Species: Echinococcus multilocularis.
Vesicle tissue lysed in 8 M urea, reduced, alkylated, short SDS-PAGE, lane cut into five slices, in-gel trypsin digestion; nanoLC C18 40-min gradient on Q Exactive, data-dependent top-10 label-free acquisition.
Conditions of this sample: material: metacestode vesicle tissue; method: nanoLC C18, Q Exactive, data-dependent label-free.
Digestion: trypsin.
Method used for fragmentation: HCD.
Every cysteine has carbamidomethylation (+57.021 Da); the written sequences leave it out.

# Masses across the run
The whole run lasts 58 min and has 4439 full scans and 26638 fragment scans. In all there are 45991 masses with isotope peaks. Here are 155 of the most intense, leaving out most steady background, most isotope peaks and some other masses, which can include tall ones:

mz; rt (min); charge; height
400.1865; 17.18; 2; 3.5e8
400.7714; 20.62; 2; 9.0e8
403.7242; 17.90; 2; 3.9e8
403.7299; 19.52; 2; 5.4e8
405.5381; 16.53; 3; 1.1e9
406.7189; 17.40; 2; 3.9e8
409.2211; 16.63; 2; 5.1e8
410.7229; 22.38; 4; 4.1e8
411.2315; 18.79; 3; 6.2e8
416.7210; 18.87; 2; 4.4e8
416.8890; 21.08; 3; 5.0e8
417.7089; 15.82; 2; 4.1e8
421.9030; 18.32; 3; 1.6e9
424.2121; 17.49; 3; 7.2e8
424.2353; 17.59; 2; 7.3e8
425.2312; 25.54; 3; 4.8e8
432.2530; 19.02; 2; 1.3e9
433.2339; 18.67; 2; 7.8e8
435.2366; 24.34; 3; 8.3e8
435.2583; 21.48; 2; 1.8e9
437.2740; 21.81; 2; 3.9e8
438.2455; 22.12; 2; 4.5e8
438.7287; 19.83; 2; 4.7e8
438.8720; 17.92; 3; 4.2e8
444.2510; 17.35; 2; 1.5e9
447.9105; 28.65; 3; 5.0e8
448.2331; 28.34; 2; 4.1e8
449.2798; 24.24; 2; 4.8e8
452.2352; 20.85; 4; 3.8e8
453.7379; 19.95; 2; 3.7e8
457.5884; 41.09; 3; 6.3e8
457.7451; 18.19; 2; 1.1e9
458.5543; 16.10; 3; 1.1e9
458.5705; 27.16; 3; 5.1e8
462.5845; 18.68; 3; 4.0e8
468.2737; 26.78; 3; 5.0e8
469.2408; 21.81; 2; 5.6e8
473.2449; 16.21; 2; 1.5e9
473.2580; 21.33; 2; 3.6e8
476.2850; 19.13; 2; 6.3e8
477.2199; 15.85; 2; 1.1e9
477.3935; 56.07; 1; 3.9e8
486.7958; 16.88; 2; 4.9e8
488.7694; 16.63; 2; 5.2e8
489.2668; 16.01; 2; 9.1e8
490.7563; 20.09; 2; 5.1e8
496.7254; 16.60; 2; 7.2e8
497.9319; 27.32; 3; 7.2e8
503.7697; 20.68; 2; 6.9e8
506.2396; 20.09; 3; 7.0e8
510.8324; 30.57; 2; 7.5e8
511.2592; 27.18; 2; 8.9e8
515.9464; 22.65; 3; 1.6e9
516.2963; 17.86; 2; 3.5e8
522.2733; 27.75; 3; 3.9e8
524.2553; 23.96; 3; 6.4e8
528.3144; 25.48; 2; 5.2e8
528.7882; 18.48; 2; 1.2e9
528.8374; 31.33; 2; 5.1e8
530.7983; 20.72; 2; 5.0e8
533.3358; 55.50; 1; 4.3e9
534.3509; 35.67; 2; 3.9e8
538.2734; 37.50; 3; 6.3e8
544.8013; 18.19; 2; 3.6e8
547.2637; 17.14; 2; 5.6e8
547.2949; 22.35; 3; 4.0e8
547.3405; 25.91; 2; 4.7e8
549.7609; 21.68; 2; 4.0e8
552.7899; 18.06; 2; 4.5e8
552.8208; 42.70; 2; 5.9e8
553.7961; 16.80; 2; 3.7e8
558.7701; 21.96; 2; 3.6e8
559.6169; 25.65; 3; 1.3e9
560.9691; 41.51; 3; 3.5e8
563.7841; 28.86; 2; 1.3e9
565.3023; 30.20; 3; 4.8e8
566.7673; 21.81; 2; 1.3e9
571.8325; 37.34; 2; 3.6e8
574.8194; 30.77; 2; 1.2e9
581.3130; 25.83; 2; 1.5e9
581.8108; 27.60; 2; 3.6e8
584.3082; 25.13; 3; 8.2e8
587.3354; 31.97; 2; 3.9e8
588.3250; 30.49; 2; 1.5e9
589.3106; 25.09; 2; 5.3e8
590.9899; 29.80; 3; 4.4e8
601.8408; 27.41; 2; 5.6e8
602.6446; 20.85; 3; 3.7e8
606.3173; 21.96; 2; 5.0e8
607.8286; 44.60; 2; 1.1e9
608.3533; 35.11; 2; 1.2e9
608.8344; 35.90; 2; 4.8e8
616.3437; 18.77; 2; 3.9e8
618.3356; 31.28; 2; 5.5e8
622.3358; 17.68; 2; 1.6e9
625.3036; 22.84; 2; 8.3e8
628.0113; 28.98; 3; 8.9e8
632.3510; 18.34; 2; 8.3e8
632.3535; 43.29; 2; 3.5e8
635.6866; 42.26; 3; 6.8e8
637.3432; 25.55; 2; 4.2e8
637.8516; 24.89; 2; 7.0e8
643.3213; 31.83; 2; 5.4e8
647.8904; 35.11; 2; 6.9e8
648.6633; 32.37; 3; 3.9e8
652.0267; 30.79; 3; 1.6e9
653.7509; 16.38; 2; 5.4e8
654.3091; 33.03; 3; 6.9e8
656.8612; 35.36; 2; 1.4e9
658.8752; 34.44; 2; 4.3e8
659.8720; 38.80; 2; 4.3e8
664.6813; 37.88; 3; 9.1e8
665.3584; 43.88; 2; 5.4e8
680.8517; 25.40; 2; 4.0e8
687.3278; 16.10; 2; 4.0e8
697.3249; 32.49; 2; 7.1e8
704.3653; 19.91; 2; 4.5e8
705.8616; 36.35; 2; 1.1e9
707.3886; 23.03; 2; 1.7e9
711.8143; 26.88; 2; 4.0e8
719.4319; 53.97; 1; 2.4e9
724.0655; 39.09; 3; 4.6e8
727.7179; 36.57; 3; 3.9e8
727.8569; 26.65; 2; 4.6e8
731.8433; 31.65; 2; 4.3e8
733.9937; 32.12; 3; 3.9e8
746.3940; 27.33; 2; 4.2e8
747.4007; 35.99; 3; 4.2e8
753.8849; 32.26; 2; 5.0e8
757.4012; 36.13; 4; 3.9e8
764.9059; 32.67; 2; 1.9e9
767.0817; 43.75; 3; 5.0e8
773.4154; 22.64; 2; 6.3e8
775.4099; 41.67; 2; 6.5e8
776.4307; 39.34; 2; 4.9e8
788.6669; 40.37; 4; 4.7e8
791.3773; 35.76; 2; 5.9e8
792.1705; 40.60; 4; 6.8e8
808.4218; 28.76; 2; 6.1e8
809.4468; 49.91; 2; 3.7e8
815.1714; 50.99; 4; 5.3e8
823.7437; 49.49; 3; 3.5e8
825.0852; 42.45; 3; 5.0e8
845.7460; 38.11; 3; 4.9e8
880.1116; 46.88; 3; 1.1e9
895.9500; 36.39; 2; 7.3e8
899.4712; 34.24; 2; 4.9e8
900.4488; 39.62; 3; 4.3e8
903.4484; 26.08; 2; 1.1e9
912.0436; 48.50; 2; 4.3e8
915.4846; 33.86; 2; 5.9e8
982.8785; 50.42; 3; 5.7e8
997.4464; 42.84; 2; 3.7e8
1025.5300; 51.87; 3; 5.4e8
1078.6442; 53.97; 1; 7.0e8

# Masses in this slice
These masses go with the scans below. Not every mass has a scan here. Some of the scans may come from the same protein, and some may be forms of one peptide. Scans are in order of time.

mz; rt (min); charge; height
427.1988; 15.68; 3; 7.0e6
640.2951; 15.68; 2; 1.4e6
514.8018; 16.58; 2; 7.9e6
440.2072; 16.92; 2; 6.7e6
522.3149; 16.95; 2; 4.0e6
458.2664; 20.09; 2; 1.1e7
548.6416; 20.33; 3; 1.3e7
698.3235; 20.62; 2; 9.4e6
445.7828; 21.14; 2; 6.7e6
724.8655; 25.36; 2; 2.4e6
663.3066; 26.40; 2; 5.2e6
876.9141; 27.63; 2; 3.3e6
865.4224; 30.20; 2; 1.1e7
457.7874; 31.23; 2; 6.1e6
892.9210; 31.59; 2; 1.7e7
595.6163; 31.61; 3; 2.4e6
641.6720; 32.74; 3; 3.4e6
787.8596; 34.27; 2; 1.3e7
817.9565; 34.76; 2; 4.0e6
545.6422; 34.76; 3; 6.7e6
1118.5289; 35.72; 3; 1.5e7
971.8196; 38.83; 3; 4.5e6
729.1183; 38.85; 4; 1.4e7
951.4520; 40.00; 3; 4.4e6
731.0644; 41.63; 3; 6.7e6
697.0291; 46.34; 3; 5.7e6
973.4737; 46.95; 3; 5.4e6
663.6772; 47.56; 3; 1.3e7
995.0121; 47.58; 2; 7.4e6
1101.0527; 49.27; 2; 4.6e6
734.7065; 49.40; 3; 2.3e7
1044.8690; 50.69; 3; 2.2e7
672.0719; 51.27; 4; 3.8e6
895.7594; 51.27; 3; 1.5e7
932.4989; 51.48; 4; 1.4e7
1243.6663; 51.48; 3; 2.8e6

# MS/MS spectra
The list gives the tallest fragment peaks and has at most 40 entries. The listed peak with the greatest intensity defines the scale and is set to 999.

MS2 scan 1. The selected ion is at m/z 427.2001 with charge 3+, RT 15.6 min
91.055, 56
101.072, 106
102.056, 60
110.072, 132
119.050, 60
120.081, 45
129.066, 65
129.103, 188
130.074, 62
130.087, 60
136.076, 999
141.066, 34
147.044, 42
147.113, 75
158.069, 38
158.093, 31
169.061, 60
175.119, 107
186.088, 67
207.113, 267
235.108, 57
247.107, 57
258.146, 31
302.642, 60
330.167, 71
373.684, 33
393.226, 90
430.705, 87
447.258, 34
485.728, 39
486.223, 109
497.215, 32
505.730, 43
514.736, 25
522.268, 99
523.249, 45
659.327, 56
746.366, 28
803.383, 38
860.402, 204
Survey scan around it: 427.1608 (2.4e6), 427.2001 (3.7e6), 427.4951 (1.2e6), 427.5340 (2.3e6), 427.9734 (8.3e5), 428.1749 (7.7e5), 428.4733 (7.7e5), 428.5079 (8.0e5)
Best hit: YAGQGGSHEAFR
Conf.: high, 99%
Alternatives: none close
Matched peaks: 101.072 Imm-Q; 102.056 Imm-E; 110.072 Imm-H; 120.081 Imm-F; 129.066 int(AG); 136.076 Imm-Y; 158.093 y1-NH3; 175.119 y1; 186.088 int(GQ); 207.113 a2; 235.108 b2; 330.167 y5++; 373.684 y6++; 393.226 y3; 430.705 y8++; 485.728 y9-H2O++; 486.223 y9-NH3++; 514.736 y10-NH3++; 522.268 y4; 523.249 y10++; 659.327 y5; 746.366 y6; 803.383 y7; 860.402 y8

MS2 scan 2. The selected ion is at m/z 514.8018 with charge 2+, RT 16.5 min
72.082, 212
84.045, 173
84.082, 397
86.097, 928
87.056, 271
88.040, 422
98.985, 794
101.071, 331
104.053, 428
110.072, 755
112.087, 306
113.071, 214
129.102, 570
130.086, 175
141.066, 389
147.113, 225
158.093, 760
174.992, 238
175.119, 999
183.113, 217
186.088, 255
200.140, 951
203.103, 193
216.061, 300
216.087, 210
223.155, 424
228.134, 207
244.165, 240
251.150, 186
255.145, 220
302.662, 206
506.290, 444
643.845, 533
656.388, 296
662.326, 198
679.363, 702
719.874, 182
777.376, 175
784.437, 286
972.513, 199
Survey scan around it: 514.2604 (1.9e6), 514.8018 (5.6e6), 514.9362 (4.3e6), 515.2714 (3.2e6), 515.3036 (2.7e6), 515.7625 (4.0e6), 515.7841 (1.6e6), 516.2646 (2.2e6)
Best hit: NLQTQLRR
Conf.: fairly high, 90%
Alternatives: none close
Matched peaks: 84.045 Imm-Q-NH3; 86.097 Imm-L/I; 87.056 a1; 101.071 Imm-Q; 112.087 Imm-R-NH3; 158.093 y1-NH3; 175.119 y1; 200.140 a2; 228.134 b2; 506.290 p-NH3++; 656.388 y5-NH3; 784.437 y6-NH3

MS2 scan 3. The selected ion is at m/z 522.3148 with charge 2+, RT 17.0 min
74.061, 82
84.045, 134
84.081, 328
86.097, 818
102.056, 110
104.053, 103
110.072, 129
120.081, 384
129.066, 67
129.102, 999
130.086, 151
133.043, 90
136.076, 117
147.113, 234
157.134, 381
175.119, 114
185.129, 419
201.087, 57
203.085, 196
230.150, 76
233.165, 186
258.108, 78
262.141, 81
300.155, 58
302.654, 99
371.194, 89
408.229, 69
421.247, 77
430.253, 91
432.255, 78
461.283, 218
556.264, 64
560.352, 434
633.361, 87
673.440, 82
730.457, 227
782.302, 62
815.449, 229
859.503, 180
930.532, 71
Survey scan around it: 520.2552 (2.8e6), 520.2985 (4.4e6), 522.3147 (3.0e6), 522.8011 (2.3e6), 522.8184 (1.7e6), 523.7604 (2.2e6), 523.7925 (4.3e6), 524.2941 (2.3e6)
Best hit: LAEGIVASRK
Conf.: high, 99%
Alternatives: none close
Matched peaks: 84.045 Imm-E-H2O; 84.081 Imm-K-NH3; 86.097 Imm-L/I; 102.056 Imm-E; 129.102 y1-H2O; 130.086 y1-NH3; 147.113 y1; 157.134 a2; 185.129 b2; 201.087 int(AE); 258.108 int(AEG); 300.155 int(EGI); 371.194 b4; 421.247 y8-H2O++; 430.253 y8++; 461.283 y4; 560.352 y5; 673.440 y6; 730.457 y7; 859.503 y8; 930.532 y9

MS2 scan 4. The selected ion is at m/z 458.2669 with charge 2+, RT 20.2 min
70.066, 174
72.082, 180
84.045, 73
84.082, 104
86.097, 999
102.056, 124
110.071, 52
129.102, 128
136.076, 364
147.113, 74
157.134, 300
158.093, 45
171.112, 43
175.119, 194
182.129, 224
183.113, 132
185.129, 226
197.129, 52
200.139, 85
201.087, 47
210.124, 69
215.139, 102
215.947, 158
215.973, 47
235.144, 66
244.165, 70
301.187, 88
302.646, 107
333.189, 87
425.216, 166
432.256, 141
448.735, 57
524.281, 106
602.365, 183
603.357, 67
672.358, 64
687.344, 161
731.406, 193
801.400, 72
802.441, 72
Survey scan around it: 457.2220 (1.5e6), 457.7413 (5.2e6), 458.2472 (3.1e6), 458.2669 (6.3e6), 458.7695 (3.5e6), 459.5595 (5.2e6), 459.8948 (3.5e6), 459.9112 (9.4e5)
Relative to scan 3, this peptide measures about 128.10 Da lighter. Shared peaks include that scan's b2. Shifted by that mass: that scan's y4 to 333.189 (y3 here), y5 to 432.256 (y4 here), y7 to 602.365 (y6 here), y8 to 731.406 (y7 here), y9 to 802.441 (y8 here).
Best hit: LAEGIVASR
Conf.: high, 99%
Alternatives: none close
Matched peaks: 72.082 Imm-V; 84.045 Imm-E-H2O; 86.097 Imm-L/I; 102.056 Imm-E; 157.134 a2; 158.093 y1-NH3; 171.112 int(GI); 175.119 y1; 185.129 b2; 201.087 int(AE); 333.189 y3; 432.256 y4; 602.365 y6; 731.406 y7; 802.441 y8

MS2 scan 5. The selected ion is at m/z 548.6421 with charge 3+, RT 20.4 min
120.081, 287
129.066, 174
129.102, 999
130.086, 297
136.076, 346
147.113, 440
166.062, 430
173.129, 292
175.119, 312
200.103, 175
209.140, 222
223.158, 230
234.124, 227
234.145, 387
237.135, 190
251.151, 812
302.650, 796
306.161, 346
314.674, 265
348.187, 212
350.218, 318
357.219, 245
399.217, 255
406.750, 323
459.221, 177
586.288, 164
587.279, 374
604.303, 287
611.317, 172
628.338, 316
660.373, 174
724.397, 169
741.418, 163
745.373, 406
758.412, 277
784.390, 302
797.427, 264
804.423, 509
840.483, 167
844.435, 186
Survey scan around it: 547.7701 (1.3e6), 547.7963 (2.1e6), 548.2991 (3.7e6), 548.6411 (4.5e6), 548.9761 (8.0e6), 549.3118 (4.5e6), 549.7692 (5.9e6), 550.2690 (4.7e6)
Best hit: KLDRDIVSIQQNSK
Conf.: high, 99%
Alternatives: none close
Matched peaks: 129.102 y1-H2O; 130.086 y1-NH3; 147.113 y1; 234.145 y2; 302.650 y5++; 306.161 b5-NH3++; 314.674 b5++; 348.187 y3; 357.219 b3; 459.221 y4-NH3; 586.288 y5-H2O; 587.279 y5-NH3; 604.303 y5; 611.317 b5-NH3; 628.338 b5; 724.397 b6-NH3; 741.418 b6; 758.412 y13++; 804.423 y7; 840.483 b7

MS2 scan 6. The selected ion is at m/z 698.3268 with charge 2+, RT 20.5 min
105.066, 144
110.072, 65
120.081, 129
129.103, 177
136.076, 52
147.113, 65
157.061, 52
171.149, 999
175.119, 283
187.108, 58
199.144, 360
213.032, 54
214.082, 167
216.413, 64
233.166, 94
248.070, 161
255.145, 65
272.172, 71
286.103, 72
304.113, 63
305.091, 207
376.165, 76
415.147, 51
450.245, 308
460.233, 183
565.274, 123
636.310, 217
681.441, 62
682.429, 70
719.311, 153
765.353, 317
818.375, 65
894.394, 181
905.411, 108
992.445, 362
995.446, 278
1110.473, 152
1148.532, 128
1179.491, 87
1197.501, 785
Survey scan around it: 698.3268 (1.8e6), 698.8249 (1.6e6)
Best hit: VVSDTEEADFQR
Conf.: high, 99%
Alternatives: none close
Matched peaks: 120.081 Imm-F; 171.149 a2; 175.119 y1; 187.108 int(VS); 199.144 b2; 286.103 int(SDT-H2O); 304.113 int(SDT); 450.245 y3; 565.274 y4; 636.310 y5; 765.353 y6; 894.394 y7; 995.446 y8; 1110.473 y9; 1179.491 y10-H2O; 1197.501 y10

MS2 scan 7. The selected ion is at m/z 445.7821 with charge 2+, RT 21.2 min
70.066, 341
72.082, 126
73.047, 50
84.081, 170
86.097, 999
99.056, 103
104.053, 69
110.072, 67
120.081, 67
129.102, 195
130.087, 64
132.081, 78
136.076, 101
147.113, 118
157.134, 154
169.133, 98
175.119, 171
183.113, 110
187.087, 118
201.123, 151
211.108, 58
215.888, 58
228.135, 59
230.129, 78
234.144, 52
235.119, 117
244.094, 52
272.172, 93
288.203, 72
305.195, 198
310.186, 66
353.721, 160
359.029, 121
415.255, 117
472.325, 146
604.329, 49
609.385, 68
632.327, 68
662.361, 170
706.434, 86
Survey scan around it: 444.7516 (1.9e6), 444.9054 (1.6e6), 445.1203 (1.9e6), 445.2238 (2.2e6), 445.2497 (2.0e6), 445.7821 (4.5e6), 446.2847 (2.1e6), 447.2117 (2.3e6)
Best hit: unidentified

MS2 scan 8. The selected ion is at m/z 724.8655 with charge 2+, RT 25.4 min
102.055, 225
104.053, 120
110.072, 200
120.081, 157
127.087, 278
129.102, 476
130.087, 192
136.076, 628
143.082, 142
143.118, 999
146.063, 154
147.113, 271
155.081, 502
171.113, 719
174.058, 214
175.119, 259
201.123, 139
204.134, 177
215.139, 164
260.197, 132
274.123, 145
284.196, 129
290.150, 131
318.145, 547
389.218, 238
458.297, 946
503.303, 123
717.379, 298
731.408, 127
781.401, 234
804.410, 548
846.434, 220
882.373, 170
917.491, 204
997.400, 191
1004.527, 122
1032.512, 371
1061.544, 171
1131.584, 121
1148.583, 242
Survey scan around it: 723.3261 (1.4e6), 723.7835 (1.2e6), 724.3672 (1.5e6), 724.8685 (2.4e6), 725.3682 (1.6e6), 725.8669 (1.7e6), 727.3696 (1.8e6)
Best hit: GLESGSLSGSDPTLK with an M+1 precursor
Conf.: fairly high, 90%
Alternatives: none close
Matched peaks: 102.055 Imm-E; 129.102 y1-H2O; 130.087 y1-NH3; 143.118 a2; 147.113 y1; 171.113 b2; 201.123 int(SL); 215.139 int(TL); 260.197 y2; 458.297 y4; 717.379 y7; 804.410 y8; 917.491 y9; 1004.527 y10; 1061.544 y11; 1148.583 y12

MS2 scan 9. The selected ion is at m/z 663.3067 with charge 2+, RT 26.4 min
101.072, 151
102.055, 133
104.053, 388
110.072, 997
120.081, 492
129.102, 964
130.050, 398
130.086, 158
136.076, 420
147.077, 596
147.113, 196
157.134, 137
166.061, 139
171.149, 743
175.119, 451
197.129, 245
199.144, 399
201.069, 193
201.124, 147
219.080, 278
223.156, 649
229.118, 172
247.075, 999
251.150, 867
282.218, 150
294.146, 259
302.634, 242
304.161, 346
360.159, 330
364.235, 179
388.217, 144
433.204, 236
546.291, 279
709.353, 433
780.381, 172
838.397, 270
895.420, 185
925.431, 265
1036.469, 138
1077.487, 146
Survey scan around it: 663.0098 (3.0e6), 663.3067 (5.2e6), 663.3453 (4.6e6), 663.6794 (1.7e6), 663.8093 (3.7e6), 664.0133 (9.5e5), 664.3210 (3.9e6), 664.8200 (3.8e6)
Best hit: MDLADTKEQFQ
Conf.: high, 99%
Alternatives: none close
Matched peaks: 101.072 Imm-Q; 102.055 Imm-E; 104.053 Imm-M; 120.081 Imm-F; 130.050 y1-NH3; 147.077 y1; 219.080 a2; 247.075 b2; 294.146 y2; 360.159 b3; 780.381 y6; 895.420 y7

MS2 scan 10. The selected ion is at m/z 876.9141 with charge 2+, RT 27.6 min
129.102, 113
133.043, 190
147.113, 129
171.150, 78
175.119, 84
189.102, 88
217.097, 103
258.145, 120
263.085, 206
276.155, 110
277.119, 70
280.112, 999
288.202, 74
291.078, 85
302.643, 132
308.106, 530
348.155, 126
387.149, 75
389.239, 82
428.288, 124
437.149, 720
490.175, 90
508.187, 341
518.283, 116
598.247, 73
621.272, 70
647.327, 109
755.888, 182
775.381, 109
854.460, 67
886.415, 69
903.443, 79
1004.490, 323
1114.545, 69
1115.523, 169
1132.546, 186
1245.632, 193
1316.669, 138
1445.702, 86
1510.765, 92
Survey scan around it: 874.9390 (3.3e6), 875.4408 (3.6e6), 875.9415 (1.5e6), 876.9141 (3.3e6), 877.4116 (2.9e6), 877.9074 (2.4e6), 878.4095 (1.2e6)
Best hit: CFEALQTQQEEIEK
Conf.: high, 99%
Alternatives: none close
Matched peaks: 129.102 y1-H2O; 133.043 a1; 147.113 y1; 258.145 y2-H2O; 276.155 y2; 277.119 int(FE); 280.112 a2; 308.106 b2; 348.155 int(FEA); 387.149 int(QEE); 389.239 y3; 437.149 b3; 490.175 b4-H2O; 508.187 b4; 518.283 y4; 621.272 b5; 647.327 y5; 775.381 y6; 886.415 y7-NH3; 903.443 y7; 1004.490 y8; 1114.545 y9-H2O; 1115.523 y9-NH3; 1132.546 y9; 1245.632 y10; 1316.669 y11; 1445.702 y12

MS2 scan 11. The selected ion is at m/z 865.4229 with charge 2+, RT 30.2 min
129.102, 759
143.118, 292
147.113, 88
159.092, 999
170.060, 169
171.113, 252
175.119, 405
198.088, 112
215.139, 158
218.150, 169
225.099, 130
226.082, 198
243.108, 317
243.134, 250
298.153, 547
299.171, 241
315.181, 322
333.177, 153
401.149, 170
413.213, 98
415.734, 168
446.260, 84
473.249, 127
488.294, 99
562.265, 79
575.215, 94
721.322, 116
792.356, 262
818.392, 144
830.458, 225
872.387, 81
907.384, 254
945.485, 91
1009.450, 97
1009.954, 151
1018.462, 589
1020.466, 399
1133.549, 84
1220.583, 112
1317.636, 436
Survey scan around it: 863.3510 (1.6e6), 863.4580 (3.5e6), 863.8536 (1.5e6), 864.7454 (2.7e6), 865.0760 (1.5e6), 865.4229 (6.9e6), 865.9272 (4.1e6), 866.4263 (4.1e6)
Best hit: AVQNPSILDACDIDAK
Conf.: high, 99%
Alternatives: none close
Matched peaks: 129.102 y1-H2O; 143.118 a2; 147.113 y1; 171.113 b2; 218.150 y2; 299.171 b3; 333.177 y3; 413.213 b4; 446.260 y4; 721.322 y6; 792.356 y7; 907.384 y8; 1020.466 y9; 1133.549 y10; 1220.583 y11; 1317.636 y12

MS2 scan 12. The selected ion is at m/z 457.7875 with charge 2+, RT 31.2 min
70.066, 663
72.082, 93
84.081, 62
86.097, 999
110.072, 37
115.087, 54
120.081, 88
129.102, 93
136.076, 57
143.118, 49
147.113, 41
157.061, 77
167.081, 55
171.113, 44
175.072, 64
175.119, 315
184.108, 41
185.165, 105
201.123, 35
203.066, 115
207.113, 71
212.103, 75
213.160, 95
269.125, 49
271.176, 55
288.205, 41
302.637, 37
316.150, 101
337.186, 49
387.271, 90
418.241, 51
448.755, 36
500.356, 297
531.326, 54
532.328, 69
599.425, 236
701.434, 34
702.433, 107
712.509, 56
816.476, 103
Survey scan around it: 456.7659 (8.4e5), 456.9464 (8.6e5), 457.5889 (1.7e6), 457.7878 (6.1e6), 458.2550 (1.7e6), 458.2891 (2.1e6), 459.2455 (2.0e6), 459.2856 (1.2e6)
Best hit: SDIVLVIR
Conf.: high, 99%
Alternatives: none close
Matched peaks: 72.082 Imm-V; 86.097 Imm-L/I; 175.072 a2; 175.119 y1; 185.165 int(IV-CO); 203.066 b2; 213.160 int(IV); 271.176 y2-NH3; 288.205 y2; 316.150 b3; 387.271 y3; 500.356 y4; 599.425 y5; 712.509 y6

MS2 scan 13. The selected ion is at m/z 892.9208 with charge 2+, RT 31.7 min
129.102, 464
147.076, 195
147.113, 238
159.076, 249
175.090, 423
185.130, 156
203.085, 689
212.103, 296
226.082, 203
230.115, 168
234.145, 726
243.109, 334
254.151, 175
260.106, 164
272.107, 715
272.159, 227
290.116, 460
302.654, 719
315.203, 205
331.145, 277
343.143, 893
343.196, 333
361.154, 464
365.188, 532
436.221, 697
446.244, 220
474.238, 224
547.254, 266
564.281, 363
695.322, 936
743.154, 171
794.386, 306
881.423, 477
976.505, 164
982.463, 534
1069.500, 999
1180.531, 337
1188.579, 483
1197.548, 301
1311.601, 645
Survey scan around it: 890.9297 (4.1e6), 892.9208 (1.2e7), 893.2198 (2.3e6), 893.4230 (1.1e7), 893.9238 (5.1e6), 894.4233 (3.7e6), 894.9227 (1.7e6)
Best hit: MASALNQSTSVMQAMSK
Conf.: high, 99%
Alternatives: none close
Matched peaks: 129.102 y1-H2O; 147.113 y1; 159.076 int(AS); 175.090 a2; 185.130 int(AL); 203.085 b2; 212.103 int(ASA-H2O); 230.115 int(ASA); 234.145 y2; 243.109 int(NQ); 254.151 int(SAL-H2O); 260.106 int(MQ); 272.107 b3-H2O; 272.159 int(SAL); 290.116 b3; 331.145 int(MQA); 343.143 b4-H2O; 343.196 int(ASAL); 361.154 b4; 365.188 y3; 436.221 y4; 446.244 a5; 474.238 b5; 547.254 y5-NH3; 564.281 y5; 695.322 y6; 794.386 y7; 881.423 y8; 982.463 y9; 1069.500 y10; 1180.531 y11-NH3; 1197.548 y11; 1311.601 y12

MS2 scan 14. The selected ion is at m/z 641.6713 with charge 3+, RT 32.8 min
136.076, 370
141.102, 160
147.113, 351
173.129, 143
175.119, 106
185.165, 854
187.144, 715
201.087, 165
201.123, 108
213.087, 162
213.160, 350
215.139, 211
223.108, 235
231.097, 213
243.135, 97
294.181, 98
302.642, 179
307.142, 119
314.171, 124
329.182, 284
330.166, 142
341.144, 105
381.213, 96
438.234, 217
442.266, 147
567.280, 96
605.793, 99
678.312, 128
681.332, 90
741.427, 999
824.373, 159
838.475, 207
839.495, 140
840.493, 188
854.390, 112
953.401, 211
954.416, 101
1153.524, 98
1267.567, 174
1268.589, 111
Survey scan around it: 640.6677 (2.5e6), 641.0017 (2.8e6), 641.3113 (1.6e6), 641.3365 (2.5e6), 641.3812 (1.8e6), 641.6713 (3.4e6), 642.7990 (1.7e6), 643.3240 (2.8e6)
Best hit: VLEAIKNSIEEQEGSFK with an M+2 precursor
Conf.: high, 99%
Alternatives: none close
Matched peaks: 147.113 y1; 185.165 a2; 213.160 b2; 294.181 y2; 314.171 int(LEA); 330.166 int(SIE); 381.213 y3; 438.234 y4; 442.266 int(EAIK); 567.280 y5; 678.312 y6-NH3; 824.373 y7; 838.475 b8-NH3; 1153.524 y10; 1267.567 y11

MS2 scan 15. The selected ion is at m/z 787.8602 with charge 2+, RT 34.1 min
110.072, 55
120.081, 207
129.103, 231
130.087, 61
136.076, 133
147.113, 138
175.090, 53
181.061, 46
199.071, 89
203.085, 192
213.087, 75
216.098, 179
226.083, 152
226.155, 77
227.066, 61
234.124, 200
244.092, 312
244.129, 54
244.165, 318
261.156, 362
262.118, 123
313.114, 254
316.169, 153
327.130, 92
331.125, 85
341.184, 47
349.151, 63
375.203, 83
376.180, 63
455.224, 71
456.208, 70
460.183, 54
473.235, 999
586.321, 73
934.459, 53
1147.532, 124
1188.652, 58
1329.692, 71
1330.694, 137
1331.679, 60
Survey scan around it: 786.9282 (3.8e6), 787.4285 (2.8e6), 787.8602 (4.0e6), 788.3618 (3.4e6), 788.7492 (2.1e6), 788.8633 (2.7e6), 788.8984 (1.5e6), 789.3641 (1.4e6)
Best hit: NESFYSNFIPDNK
Conf.: high, 99%
Alternatives: none close
Matched peaks: 120.081 Imm-F; 129.103 y1-H2O; 130.087 y1-NH3; 136.076 Imm-Y; 147.113 y1; 213.087 int(PD); 216.098 a2; 226.083 b2-H2O; 227.066 b2-NH3; 234.124 int(NF-CO); 244.092 b2; 244.129 y2-NH3; 261.156 y2; 262.118 int(NF); 313.114 b3-H2O; 327.130 int(PDN); 331.125 b3; 349.151 int(SNF); 375.203 int(NFI); 376.180 y3; 455.224 y4-H2O; 456.208 y4-NH3; 460.183 b4-H2O; 473.235 y4; 586.321 y5; 934.459 y8

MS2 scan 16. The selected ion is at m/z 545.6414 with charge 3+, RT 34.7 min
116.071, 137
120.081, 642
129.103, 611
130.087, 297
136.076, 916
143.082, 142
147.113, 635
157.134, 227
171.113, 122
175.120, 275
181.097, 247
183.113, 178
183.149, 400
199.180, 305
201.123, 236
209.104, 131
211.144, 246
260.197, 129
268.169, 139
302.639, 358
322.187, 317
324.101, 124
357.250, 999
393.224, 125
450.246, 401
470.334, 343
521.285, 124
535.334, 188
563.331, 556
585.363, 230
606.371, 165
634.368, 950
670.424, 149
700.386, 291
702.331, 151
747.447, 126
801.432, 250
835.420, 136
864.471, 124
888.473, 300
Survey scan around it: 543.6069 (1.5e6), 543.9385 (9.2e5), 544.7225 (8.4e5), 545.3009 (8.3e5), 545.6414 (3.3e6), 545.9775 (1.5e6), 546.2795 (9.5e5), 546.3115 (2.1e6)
Best hit: ALHAGLALSTDDLPIK
Conf.: high, 99%
Alternatives: none close
Matched peaks: 129.103 y1-H2O; 130.087 y1-NH3; 147.113 y1; 157.134 a2; 171.113 int(GL); 183.113 int(LS-H2O); 183.149 int(LP-CO); 201.123 int(LS); 209.104 int(HA); 211.144 int(LP); 260.197 y2; 322.187 b3; 357.250 y3; 393.224 b4; 450.246 b5; 470.334 y4; 535.334 a6; 563.331 b6; 585.363 y5; 606.371 a7; 634.368 b7; 700.386 y6; 747.447 b8; 801.432 y7; 888.473 y8

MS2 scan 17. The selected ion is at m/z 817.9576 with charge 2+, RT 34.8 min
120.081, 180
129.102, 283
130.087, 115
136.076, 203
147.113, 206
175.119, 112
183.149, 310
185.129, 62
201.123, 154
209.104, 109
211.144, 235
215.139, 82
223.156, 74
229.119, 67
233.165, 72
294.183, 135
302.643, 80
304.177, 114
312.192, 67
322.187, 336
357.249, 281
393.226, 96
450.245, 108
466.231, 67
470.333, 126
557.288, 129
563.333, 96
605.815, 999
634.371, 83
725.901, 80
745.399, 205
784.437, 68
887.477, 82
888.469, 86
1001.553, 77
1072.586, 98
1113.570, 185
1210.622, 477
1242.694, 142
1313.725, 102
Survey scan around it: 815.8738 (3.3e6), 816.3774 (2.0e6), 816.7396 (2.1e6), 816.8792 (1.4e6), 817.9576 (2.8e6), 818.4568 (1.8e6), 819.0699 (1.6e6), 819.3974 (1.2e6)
Same neutral mass as scan 16, at another charge and at about the same time. The peaks in common include scan 16's b4, b5, b6, b7, y1, y3, y4 and y8.
Best hit: ALHAGLALSTDDLPIK
Conf.: high, 99%
Alternatives: none close
Matched peaks: 129.102 y1-H2O; 130.087 y1-NH3; 147.113 y1; 185.129 b2; 304.177 b3-H2O; 322.187 b3; 357.249 y3; 393.226 b4; 450.245 b5; 470.333 y4; 563.333 b6; 634.371 b7; 725.901 y14++; 888.469 y8; 1001.553 y9; 1072.586 y10; 1242.694 y12; 1313.725 y13

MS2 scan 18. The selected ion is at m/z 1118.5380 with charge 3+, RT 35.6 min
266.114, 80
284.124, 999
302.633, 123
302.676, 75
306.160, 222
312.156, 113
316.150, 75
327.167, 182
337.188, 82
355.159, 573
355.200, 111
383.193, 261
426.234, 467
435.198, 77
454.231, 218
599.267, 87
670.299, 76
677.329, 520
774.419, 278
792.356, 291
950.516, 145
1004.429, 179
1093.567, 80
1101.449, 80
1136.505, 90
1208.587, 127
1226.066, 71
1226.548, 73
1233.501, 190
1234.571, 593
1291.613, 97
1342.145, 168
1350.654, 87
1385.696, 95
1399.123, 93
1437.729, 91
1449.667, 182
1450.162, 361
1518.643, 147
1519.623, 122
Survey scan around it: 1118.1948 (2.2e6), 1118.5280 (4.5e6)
Best hit: APDAVTDTLPVGTQRPVDVADDNPDDLEEMR with an M+2 precursor
Conf.: fairly high, 90%
Alternatives: none close
Matched peaks: 266.114 b3-H2O; 284.124 b3; 306.160 y2; 312.156 int(PVD); 316.150 int(VTD); 327.167 a4; 355.159 b4; 383.193 int(PDAV); 426.234 a5; 435.198 y3; 454.231 b5; 599.267 int(PDAVTD); 670.299 b7; 677.329 y5; 792.356 y6; 1004.429 y8; 1101.449 y9-NH3; 1136.505 y20++; 1226.066 y22-NH3++; 1233.501 y10; 1234.571 y22++; 1399.123 y25++; 1449.667 y26++; 1450.162 b28-H2O++; 1518.643 y13

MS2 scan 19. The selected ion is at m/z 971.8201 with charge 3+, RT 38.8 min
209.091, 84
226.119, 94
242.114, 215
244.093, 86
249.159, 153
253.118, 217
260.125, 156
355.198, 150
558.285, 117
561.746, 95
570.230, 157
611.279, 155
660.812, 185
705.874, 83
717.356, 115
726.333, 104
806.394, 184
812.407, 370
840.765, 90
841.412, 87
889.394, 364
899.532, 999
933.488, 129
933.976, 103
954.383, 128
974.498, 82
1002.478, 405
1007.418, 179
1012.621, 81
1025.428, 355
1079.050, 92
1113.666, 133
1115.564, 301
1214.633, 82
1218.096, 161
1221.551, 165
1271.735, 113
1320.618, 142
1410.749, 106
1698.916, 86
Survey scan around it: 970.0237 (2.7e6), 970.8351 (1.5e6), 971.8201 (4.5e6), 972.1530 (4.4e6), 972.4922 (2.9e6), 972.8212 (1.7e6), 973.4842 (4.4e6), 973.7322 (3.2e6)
Best hit: ENASSGEHAAAPVVLLYRPGHYDILYA
Conf.: fairly high, 90%
Alternatives: none close
Matched peaks: 244.093 b2; 253.118 y2; 561.746 b12++; 570.230 int(PGHYD); 611.279 b13++; 660.812 b14++; 717.356 b15++; 933.488 b18++; 954.383 b10; 1007.418 b11-H2O; 1025.428 b11; 1079.050 b21++; 1218.096 b23++; 1221.551 b13; 1320.618 b14

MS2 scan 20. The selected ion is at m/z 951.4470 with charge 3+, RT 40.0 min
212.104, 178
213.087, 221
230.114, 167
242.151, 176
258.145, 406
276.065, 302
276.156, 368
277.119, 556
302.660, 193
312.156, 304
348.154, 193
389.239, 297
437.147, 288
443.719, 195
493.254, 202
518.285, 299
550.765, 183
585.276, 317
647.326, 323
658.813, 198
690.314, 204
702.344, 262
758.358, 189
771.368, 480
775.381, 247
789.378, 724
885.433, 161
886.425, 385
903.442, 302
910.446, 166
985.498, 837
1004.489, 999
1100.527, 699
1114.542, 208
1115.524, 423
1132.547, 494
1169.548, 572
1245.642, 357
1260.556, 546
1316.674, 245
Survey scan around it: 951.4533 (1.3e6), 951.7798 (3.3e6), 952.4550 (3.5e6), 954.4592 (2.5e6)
Relative to scan 10, this peptide measures about 1099.51 Da heavier. The peaks in common include that scan's y4, y5, y6, y7, y8, y9, y10 and y11.
Best hit: VPGPSTYSPVDCFEALQTQQEEIEK
Conf.: fairly high, 85%
Alternatives: PVGPSTYSPVDCFEALQTQQEEIEK, very low, 15%
These differ by one swap of neighbours.
Matched peaks for the first candidate: 212.104 int(QT-H2O); 230.114 int(QT); 242.151 int(LQ); 258.145 y2-H2O; 276.065 int(DC); 276.156 y2; 277.119 int(FE); 312.156 int(PVD); 348.154 int(YSP); 389.239 y3; 437.147 int(CFE); 518.285 y4; 647.326 y5; 702.344 b7; 758.358 y6-NH3; 771.368 b8-H2O; 775.381 y6; 789.378 b8; 885.433 y7-H2O; 886.425 b9; 903.442 y7; 985.498 b10; 1004.489 y8; 1100.527 b11; 1114.542 y9-H2O; 1115.524 y9-NH3; 1132.547 y9; 1245.642 y10; 1260.556 b12; 1316.674 y11

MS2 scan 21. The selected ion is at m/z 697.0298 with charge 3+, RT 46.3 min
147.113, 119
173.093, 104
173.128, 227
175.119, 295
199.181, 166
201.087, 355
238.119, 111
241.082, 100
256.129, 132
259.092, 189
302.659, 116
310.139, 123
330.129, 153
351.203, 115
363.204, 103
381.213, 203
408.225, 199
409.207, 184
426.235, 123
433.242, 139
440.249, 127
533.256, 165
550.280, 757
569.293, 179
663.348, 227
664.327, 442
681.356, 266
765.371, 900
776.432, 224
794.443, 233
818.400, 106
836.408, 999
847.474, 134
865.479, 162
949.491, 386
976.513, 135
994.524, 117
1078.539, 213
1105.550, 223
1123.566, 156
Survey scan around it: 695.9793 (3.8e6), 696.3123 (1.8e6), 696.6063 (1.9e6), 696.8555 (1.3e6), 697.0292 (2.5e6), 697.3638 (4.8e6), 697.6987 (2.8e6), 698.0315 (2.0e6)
Best hit: not identified

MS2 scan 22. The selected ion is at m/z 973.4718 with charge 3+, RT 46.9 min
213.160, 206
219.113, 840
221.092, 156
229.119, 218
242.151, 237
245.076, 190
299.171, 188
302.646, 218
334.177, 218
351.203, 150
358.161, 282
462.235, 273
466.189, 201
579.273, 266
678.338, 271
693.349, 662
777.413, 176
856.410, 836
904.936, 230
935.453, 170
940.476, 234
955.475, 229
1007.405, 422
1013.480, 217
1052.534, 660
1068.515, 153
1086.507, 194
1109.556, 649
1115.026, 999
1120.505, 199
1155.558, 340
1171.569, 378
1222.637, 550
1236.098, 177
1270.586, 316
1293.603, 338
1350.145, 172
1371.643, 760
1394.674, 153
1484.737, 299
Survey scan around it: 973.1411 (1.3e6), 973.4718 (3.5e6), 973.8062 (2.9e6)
Best hit: not identified
A peptide near this m/z would explain some peaks: YGIQITDSQYVVLCMR, charge 2, m/z 973.48; its peaks: 221.092 b2; 334.177 b3; 462.235 b4; 466.189 y3; 579.273 y4; 678.338 y5; 777.413 y6; 940.476 y7; 1155.558 y9; 1270.586 y10; 1371.643 y11

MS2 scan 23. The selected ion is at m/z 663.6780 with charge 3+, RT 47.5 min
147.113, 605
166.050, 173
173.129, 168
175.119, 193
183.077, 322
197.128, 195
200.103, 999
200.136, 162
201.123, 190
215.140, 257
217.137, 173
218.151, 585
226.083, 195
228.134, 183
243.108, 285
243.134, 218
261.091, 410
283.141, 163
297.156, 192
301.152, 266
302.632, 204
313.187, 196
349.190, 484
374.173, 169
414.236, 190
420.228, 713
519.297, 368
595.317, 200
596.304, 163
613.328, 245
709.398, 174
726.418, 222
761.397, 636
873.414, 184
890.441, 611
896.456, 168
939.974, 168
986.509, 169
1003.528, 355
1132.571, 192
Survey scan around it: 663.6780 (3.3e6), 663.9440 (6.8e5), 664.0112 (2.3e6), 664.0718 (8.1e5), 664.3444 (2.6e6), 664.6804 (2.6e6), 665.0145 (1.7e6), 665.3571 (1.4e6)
Best hit: AQINSVIMELENQVAMAK
Conf.: high, 99%
Alternatives: none close
Matched peaks: 147.113 y1; 183.077 b2-NH3; 200.103 b2; 201.123 y2-NH3; 215.140 int(EL-CO); 218.151 y2; 228.134 int(IN); 243.108 int(NQ); 243.134 int(EL); 261.091 int(ME); 283.141 int(NSV-H2O); 301.152 int(NSV); 313.187 b3; 349.190 y3; 374.173 int(IME); 414.236 int(INSV); 420.228 y4; 519.297 y5; 595.317 b6-H2O; 596.304 b6-NH3; 613.328 b6; 709.398 b7-NH3; 726.418 b7; 761.397 y7; 873.414 y8-NH3; 890.441 y8; 986.509 b9; 1003.528 y9; 1132.571 y10

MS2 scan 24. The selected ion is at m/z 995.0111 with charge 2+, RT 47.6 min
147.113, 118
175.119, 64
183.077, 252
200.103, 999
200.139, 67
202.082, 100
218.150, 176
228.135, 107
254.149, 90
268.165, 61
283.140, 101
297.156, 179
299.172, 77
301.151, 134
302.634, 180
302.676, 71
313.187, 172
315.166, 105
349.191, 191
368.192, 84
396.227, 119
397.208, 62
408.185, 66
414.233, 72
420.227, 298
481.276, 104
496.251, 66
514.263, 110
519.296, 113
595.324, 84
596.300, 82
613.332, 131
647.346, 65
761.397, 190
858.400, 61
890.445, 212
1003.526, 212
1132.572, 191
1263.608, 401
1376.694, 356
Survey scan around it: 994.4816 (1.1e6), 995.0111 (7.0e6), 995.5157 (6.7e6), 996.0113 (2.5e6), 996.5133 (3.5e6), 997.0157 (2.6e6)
Same neutral mass as scan 23, at another charge and at about the same time. Shared peaks include that scan's y2, y3, y4, y5, y7, y8, y9 and y10.
Best hit: AQINSVIMELENQVAMAK
Conf.: high, 99%
Alternatives: none close
Matched peaks: 147.113 y1; 183.077 b2-NH3; 200.103 b2; 200.139 y2-H2O; 202.082 int(NS); 218.150 y2; 228.135 int(IN); 283.140 int(NSV-H2O); 297.156 int(INS-H2O); 299.172 int(QVA); 301.151 int(NSV); 313.187 b3; 315.166 int(INS); 349.191 y3; 414.233 int(INSV); 420.227 y4; 496.251 b5-H2O; 514.263 b5; 519.296 y5; 595.324 b6-H2O; 596.300 b6-NH3; 613.332 b6; 761.397 y7; 890.445 y8; 1003.526 y9; 1132.572 y10; 1263.608 y11; 1376.694 y12

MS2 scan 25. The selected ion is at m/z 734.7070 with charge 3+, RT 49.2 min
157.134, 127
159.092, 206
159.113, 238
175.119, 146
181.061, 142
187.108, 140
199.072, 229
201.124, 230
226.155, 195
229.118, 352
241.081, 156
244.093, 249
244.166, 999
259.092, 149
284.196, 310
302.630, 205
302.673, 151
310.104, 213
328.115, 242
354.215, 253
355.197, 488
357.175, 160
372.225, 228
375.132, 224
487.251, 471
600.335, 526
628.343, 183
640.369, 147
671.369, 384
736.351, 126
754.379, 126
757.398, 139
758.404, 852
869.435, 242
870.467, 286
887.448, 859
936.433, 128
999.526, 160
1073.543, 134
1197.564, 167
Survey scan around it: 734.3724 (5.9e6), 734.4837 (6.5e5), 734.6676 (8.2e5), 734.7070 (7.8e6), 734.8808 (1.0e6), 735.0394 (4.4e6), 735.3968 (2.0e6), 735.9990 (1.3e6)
Best hit: LGLINEMVEESVESALDQPK with an M+1 precursor
Conf.: high, 99%
Alternatives: none close
Matched peaks: 159.113 int(SV-CO); 187.108 int(SV); 201.124 int(VE-CO); 226.155 y2-H2O; 229.118 int(VE); 241.081 int(EE-H2O); 244.093 int(NE); 244.166 y2; 259.092 int(EE); 284.196 b3; 354.215 y3-H2O; 355.197 y3-NH3; 357.175 int(INE); 372.225 y3; 375.132 int(NEM); 487.251 y4; 600.335 y5; 640.369 b6; 671.369 y6; 754.379 b7-NH3; 758.404 y7; 869.435 y8-H2O; 870.467 b8; 887.448 y8; 999.526 b9; 1073.543 y10; 1197.564 b11-H2O

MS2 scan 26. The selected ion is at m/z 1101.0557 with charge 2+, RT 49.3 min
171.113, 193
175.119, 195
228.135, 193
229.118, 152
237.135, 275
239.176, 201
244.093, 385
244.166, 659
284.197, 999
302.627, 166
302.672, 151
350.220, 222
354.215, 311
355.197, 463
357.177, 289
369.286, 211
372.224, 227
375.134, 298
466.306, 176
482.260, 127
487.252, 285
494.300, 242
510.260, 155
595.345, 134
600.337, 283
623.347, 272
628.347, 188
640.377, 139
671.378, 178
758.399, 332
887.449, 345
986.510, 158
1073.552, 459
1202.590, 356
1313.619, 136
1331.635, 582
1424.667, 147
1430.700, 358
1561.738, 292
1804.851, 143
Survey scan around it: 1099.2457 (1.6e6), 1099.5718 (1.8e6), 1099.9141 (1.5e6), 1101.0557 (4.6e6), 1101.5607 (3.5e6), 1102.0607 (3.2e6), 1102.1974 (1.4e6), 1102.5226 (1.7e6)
Best hit: LGLINEMVEESVESALDQPK
Conf.: high, 99%
Alternatives: none close
Matched peaks: 171.113 b2; 228.135 int(IN); 229.118 int(VE); 244.093 int(NE); 244.166 y2; 284.197 b3; 354.215 y3-H2O; 355.197 y3-NH3; 357.177 int(INE); 372.224 y3; 375.134 int(NEM); 487.252 y4; 494.300 b5-NH3; 600.337 y5; 623.347 b6-NH3; 640.377 b6; 671.378 y6; 758.399 y7; 887.449 y8; 986.510 y9; 1073.552 y10; 1202.590 y11; 1313.619 y12-H2O; 1331.635 y12; 1430.700 y13; 1561.738 y14; 1804.851 y16

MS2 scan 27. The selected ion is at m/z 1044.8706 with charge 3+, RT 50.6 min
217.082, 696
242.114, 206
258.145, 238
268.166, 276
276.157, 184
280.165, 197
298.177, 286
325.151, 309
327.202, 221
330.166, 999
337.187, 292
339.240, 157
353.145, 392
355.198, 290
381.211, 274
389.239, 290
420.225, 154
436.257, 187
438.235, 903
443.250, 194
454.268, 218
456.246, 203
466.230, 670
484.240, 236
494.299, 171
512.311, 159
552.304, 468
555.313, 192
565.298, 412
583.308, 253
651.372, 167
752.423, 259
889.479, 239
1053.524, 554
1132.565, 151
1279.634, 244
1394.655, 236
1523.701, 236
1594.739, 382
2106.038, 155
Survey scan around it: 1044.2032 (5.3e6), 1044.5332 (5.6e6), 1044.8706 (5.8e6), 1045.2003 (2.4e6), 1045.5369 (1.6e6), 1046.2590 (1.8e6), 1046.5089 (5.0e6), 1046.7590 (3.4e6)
Best hit: ESGPLVSELLPLSTLAEDFNEHTVYLEK with an M+2 precursor
Conf.: high, 99%
Alternatives: none close
Matched peaks: 217.082 b2; 242.114 int(SGP); 258.145 y2-H2O; 268.166 int(GPL); 276.157 y2; 280.165 int(PLS-H2O); 298.177 int(PLS); 330.166 int(SEL); 353.145 b4-H2O; 355.198 int(SGPL); 389.239 y3; 443.250 int(SELL); 456.246 a5; 466.230 b5-H2O; 484.240 b5; 512.311 int(PLSTL); 552.304 y4; 555.313 a6; 565.298 b6-H2O; 583.308 b6; 651.372 y5; 752.423 y6; 889.479 y7; 1053.524 y18++; 1132.565 y9; 1279.634 y10; 1394.655 y11; 1523.701 y12; 1594.739 y13; 2106.038 y18

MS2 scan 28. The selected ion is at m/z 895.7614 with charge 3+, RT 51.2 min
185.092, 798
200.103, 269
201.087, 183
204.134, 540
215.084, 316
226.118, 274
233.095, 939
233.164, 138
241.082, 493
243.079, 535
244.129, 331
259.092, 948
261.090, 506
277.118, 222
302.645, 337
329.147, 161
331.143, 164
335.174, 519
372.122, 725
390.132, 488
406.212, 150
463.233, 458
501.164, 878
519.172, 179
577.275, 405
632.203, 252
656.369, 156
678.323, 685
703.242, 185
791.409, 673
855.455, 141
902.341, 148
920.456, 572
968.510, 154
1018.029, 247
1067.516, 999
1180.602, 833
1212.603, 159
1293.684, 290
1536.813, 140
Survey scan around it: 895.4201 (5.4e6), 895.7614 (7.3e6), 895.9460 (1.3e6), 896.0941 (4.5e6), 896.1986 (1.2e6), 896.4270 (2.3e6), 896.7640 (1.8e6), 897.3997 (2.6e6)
Best hit: EMEEMAQAEVDKILFELTNGAMGK with an M+1 precursor
Conf.: high, 99%
Alternatives: none close
Matched peaks: 200.103 int(AQ); 201.087 int(AE); 204.134 y2; 233.095 a2; 241.082 int(EE-H2O); 243.079 b2-H2O; 244.129 int(DK); 259.092 int(EE); 261.090 b2; 277.118 int(FE); 329.147 int(QAE); 331.143 int(MAQ); 335.174 y3; 372.122 b3-H2O; 390.132 b3; 406.212 y4; 463.233 y5; 501.164 b4-H2O; 519.172 b4; 577.275 y6; 632.203 b5-H2O; 678.323 y7; 703.242 b6-H2O; 791.409 y8; 902.341 b8-H2O; 920.456 y9; 1018.029 y19++; 1067.516 y10; 1180.602 y11; 1212.603 y22++; 1293.684 y12; 1536.813 y14

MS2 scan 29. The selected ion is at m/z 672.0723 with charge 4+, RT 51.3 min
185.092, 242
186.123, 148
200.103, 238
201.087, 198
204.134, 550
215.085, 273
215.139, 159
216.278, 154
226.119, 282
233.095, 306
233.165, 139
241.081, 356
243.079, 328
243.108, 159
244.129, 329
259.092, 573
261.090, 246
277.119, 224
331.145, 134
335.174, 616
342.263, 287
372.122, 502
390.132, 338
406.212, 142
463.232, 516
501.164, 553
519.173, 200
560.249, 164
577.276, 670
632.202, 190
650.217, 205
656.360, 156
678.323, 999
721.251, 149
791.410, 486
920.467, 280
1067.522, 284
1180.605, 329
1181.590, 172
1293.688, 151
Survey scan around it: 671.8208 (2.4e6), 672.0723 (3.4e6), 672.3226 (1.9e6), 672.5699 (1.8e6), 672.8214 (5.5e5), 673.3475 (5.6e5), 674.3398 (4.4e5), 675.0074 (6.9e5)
Best hit: EMEEMAQAEVDKILFELTNGAMGK with an M+1 precursor
Conf.: high, 99%
Alternatives: none close
Matched peaks: 186.123 y2-H2O; 200.103 int(AQ); 201.087 int(AE); 204.134 y2; 215.139 int(LT); 233.095 a2; 241.081 int(EE-H2O); 243.079 b2-H2O; 243.108 int(NGA); 244.129 int(DK); 259.092 int(EE); 261.090 b2; 277.119 int(FE); 331.145 int(MAQ); 335.174 y3; 372.122 b3-H2O; 390.132 b3; 406.212 y4; 463.232 y5; 501.164 b4-H2O; 519.173 b4; 560.249 y6-NH3; 577.276 y6; 632.202 b5-H2O; 650.217 b5; 678.323 y7; 721.251 b6; 791.410 y8; 1067.522 y10; 1180.605 y11; 1293.688 y12

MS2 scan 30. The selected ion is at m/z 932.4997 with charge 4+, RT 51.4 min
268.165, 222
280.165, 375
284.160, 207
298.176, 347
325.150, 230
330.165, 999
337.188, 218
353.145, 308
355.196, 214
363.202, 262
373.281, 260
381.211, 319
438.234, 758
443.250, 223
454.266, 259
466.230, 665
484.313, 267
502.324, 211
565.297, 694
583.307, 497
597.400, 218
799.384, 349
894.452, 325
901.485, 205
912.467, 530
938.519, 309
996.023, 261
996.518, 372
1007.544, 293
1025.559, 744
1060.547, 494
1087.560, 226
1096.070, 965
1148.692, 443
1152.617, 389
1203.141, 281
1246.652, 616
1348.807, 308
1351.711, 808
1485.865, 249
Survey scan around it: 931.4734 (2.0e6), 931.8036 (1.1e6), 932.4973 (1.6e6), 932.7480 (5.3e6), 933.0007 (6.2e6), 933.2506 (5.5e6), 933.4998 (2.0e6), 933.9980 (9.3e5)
Best hit: ESGPLVSELLPLSTLAEDFNEHTVYLEKLELLK
Conf.: high, 99%
Alternatives: none close
Matched peaks: 268.165 int(GPL); 280.165 int(PLS-H2O); 298.176 int(PLS); 330.165 int(SEL); 353.145 b4-H2O; 355.196 int(SGPL); 373.281 y3; 443.250 int(SELL); 466.230 b5-H2O; 484.313 y4-H2O; 502.324 y4; 565.297 b6-H2O; 583.307 b6; 597.400 y5-H2O; 799.384 b8; 894.452 b9-H2O; 901.485 y23+++; 912.467 b9; 938.519 y15++; 996.023 y16++; 996.518 y16++ M+1; 1007.544 b10-H2O; 1025.559 b10; 1060.547 y17++; 1087.560 y18-NH3++; 1096.070 y18++; 1148.692 y9; 1152.617 y19++; 1203.141 y20++; 1246.652 y21++; 1348.807 y11; 1351.711 y23++; 1485.865 y12

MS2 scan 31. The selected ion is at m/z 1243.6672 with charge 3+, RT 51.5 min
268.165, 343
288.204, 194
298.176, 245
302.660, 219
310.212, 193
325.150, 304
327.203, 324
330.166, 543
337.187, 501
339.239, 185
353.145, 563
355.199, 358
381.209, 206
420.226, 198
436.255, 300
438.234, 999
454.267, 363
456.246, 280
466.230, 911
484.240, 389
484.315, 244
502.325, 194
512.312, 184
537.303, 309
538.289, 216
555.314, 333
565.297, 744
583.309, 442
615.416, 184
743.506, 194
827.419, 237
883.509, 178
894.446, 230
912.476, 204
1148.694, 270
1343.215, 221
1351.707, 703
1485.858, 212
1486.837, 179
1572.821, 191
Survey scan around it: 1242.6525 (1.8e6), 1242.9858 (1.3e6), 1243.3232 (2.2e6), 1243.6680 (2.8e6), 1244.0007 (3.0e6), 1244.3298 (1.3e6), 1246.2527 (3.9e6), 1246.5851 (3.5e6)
Best hit: ESGPLVSELLPLSTLAEDFNEHTVYLEKLELLK with an M+2 precursor
Conf.: fairly high, 90%
Alternatives: none close
Matched peaks: 268.165 int(GPL); 298.176 int(PLS); 310.212 int(PLV); 330.166 int(SEL); 353.145 b4-H2O; 355.199 int(SGPL); 456.246 a5; 466.230 b5-H2O; 484.240 b5; 484.315 y4-H2O; 502.325 y4; 512.312 int(PLSTL); 555.314 a6; 565.297 b6-H2O; 583.309 b6; 615.416 y5; 743.506 y6; 894.446 b9-H2O; 912.476 b9; 1148.694 y9; 1343.215 y23-NH3++; 1351.707 y23++; 1485.858 y12; 1572.821 y27++

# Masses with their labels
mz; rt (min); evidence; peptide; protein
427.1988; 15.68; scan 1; YAGQGGSHEAFR; Eukaryotic translation initiation factor 2 subunit 1 (A0A068Y2X8)
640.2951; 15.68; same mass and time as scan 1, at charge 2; YAGQGGSHEAFR; Eukaryotic translation initiation factor 2 subunit 1 (A0A068Y2X8)
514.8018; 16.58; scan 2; NLQTQLRR; Hypothetical transcript (A0A087W213)
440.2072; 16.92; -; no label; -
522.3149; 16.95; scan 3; LAEGIVASRK; Hypothetical transcript (A0A087W213)
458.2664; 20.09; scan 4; LAEGIVASR; Hypothetical transcript (A0A087W213)
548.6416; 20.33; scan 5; KLDRDIVSIQQNSK; Hypothetical transcript (A0A087W213)
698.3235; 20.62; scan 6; VVSDTEEADFQR; Eukaryotic translation initiation factor 2 subunit 1 (A0A068Y2X8)
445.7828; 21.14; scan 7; no label; -
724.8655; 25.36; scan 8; GLESGSLSGSDPTLK with an M+1 precursor; Tetraspanin (B6VFH7)
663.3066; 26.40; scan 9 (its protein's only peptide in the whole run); MDLADTKEQFQ; inx (rests on one peptide)
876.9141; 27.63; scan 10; CFEALQTQQEEIEK; Ubiquitin thioesterase (A0A068Y7E9)
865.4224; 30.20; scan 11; AVQNPSILDACDIDAK; Eukaryotic translation initiation factor 2 subunit 1 (A0A068Y2X8)
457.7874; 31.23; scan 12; SDIVLVIR; Eukaryotic translation initiation factor 2 subunit 1 (A0A068Y2X8)
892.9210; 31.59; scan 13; MASALNQSTSVMQAMSK; Hypothetical transcript (A0A087W213)
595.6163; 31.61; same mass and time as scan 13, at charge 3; MASALNQSTSVMQAMSK; Hypothetical transcript (A0A087W213)
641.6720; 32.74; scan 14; VLEAIKNSIEEQEGSFK with an M+2 precursor; Eukaryotic translation initiation factor 2 subunit 1 (A0A068Y2X8)
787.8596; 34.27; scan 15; NESFYSNFIPDNK; Ubiquitin thioesterase (A0A068Y7E9)
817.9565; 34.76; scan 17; ALHAGLALSTDDLPIK; Eukaryotic translation initiation factor 2 subunit 1 (A0A068Y2X8)
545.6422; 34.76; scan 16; ALHAGLALSTDDLPIK; Eukaryotic translation initiation factor 2 subunit 1 (A0A068Y2X8)
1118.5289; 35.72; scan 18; APDAVTDTLPVGTQRPVDVADDNPDDLEEMR with an M+2 precursor; Hypothetical transcript (A0A087W213)
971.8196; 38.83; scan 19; ENASSGEHAAAPVVLLYRPGHYDILYA; Ubiquitin thioesterase (A0A068Y7E9)
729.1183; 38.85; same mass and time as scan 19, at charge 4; ENASSGEHAAAPVVLLYRPGHYDILYA; Ubiquitin thioesterase (A0A068Y7E9)
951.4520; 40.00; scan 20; VPGPSTYSPVDCFEALQTQQEEIEK; Ubiquitin thioesterase (A0A068Y7E9)
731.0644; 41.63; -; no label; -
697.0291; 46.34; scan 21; no label; -
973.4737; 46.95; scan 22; no label; -
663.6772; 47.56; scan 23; AQINSVIMELENQVAMAK; Hypothetical transcript (A0A087W213)
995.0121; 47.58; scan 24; AQINSVIMELENQVAMAK; Hypothetical transcript (A0A087W213)
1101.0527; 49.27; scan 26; LGLINEMVEESVESALDQPK; Hypothetical transcript (A0A087W213)
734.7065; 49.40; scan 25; LGLINEMVEESVESALDQPK with an M+1 precursor; Hypothetical transcript (A0A087W213)
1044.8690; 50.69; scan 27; ESGPLVSELLPLSTLAEDFNEHTVYLEK with an M+2 precursor; Ubiquitin thioesterase (A0A068Y7E9)
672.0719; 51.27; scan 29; EMEEMAQAEVDKILFELTNGAMGK with an M+1 precursor; Hypothetical transcript (A0A087W213)
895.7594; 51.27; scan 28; EMEEMAQAEVDKILFELTNGAMGK with an M+1 precursor; Hypothetical transcript (A0A087W213)
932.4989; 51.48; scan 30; ESGPLVSELLPLSTLAEDFNEHTVYLEKLELLK; Ubiquitin thioesterase (A0A068Y7E9)
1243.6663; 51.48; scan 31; ESGPLVSELLPLSTLAEDFNEHTVYLEKLELLK with an M+2 precursor; Ubiquitin thioesterase (A0A068Y7E9)

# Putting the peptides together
- Scans 1, 6, 11, 12, 14, 16 and 17: 6 peptides of Eukaryotic translation initiation factor 2 subunit 1 (A0A068Y2X8). These scans cover residues 67-74, 141-152, 154-169, 209-224, 252-268 and 275-286 of its 374 residues.
- Scans 2, 3, 4, 5, 13, 18, 23, 24, 25, 26, 28 and 29: 9 peptides of Hypothetical transcript (A0A087W213). These scans cover residues 16-23, 27-40, 61-70, 80-114 and 135-209 of its 216 residues.
- Scans 10, 15, 19, 20, 27, 30 and 31: 6 peptides of Ubiquitin thioesterase (EmuJ_000540000, A0A068Y7E9). These scans cover residues 15-39, 43-75, 188-200 and 253-279 of its 279 residues.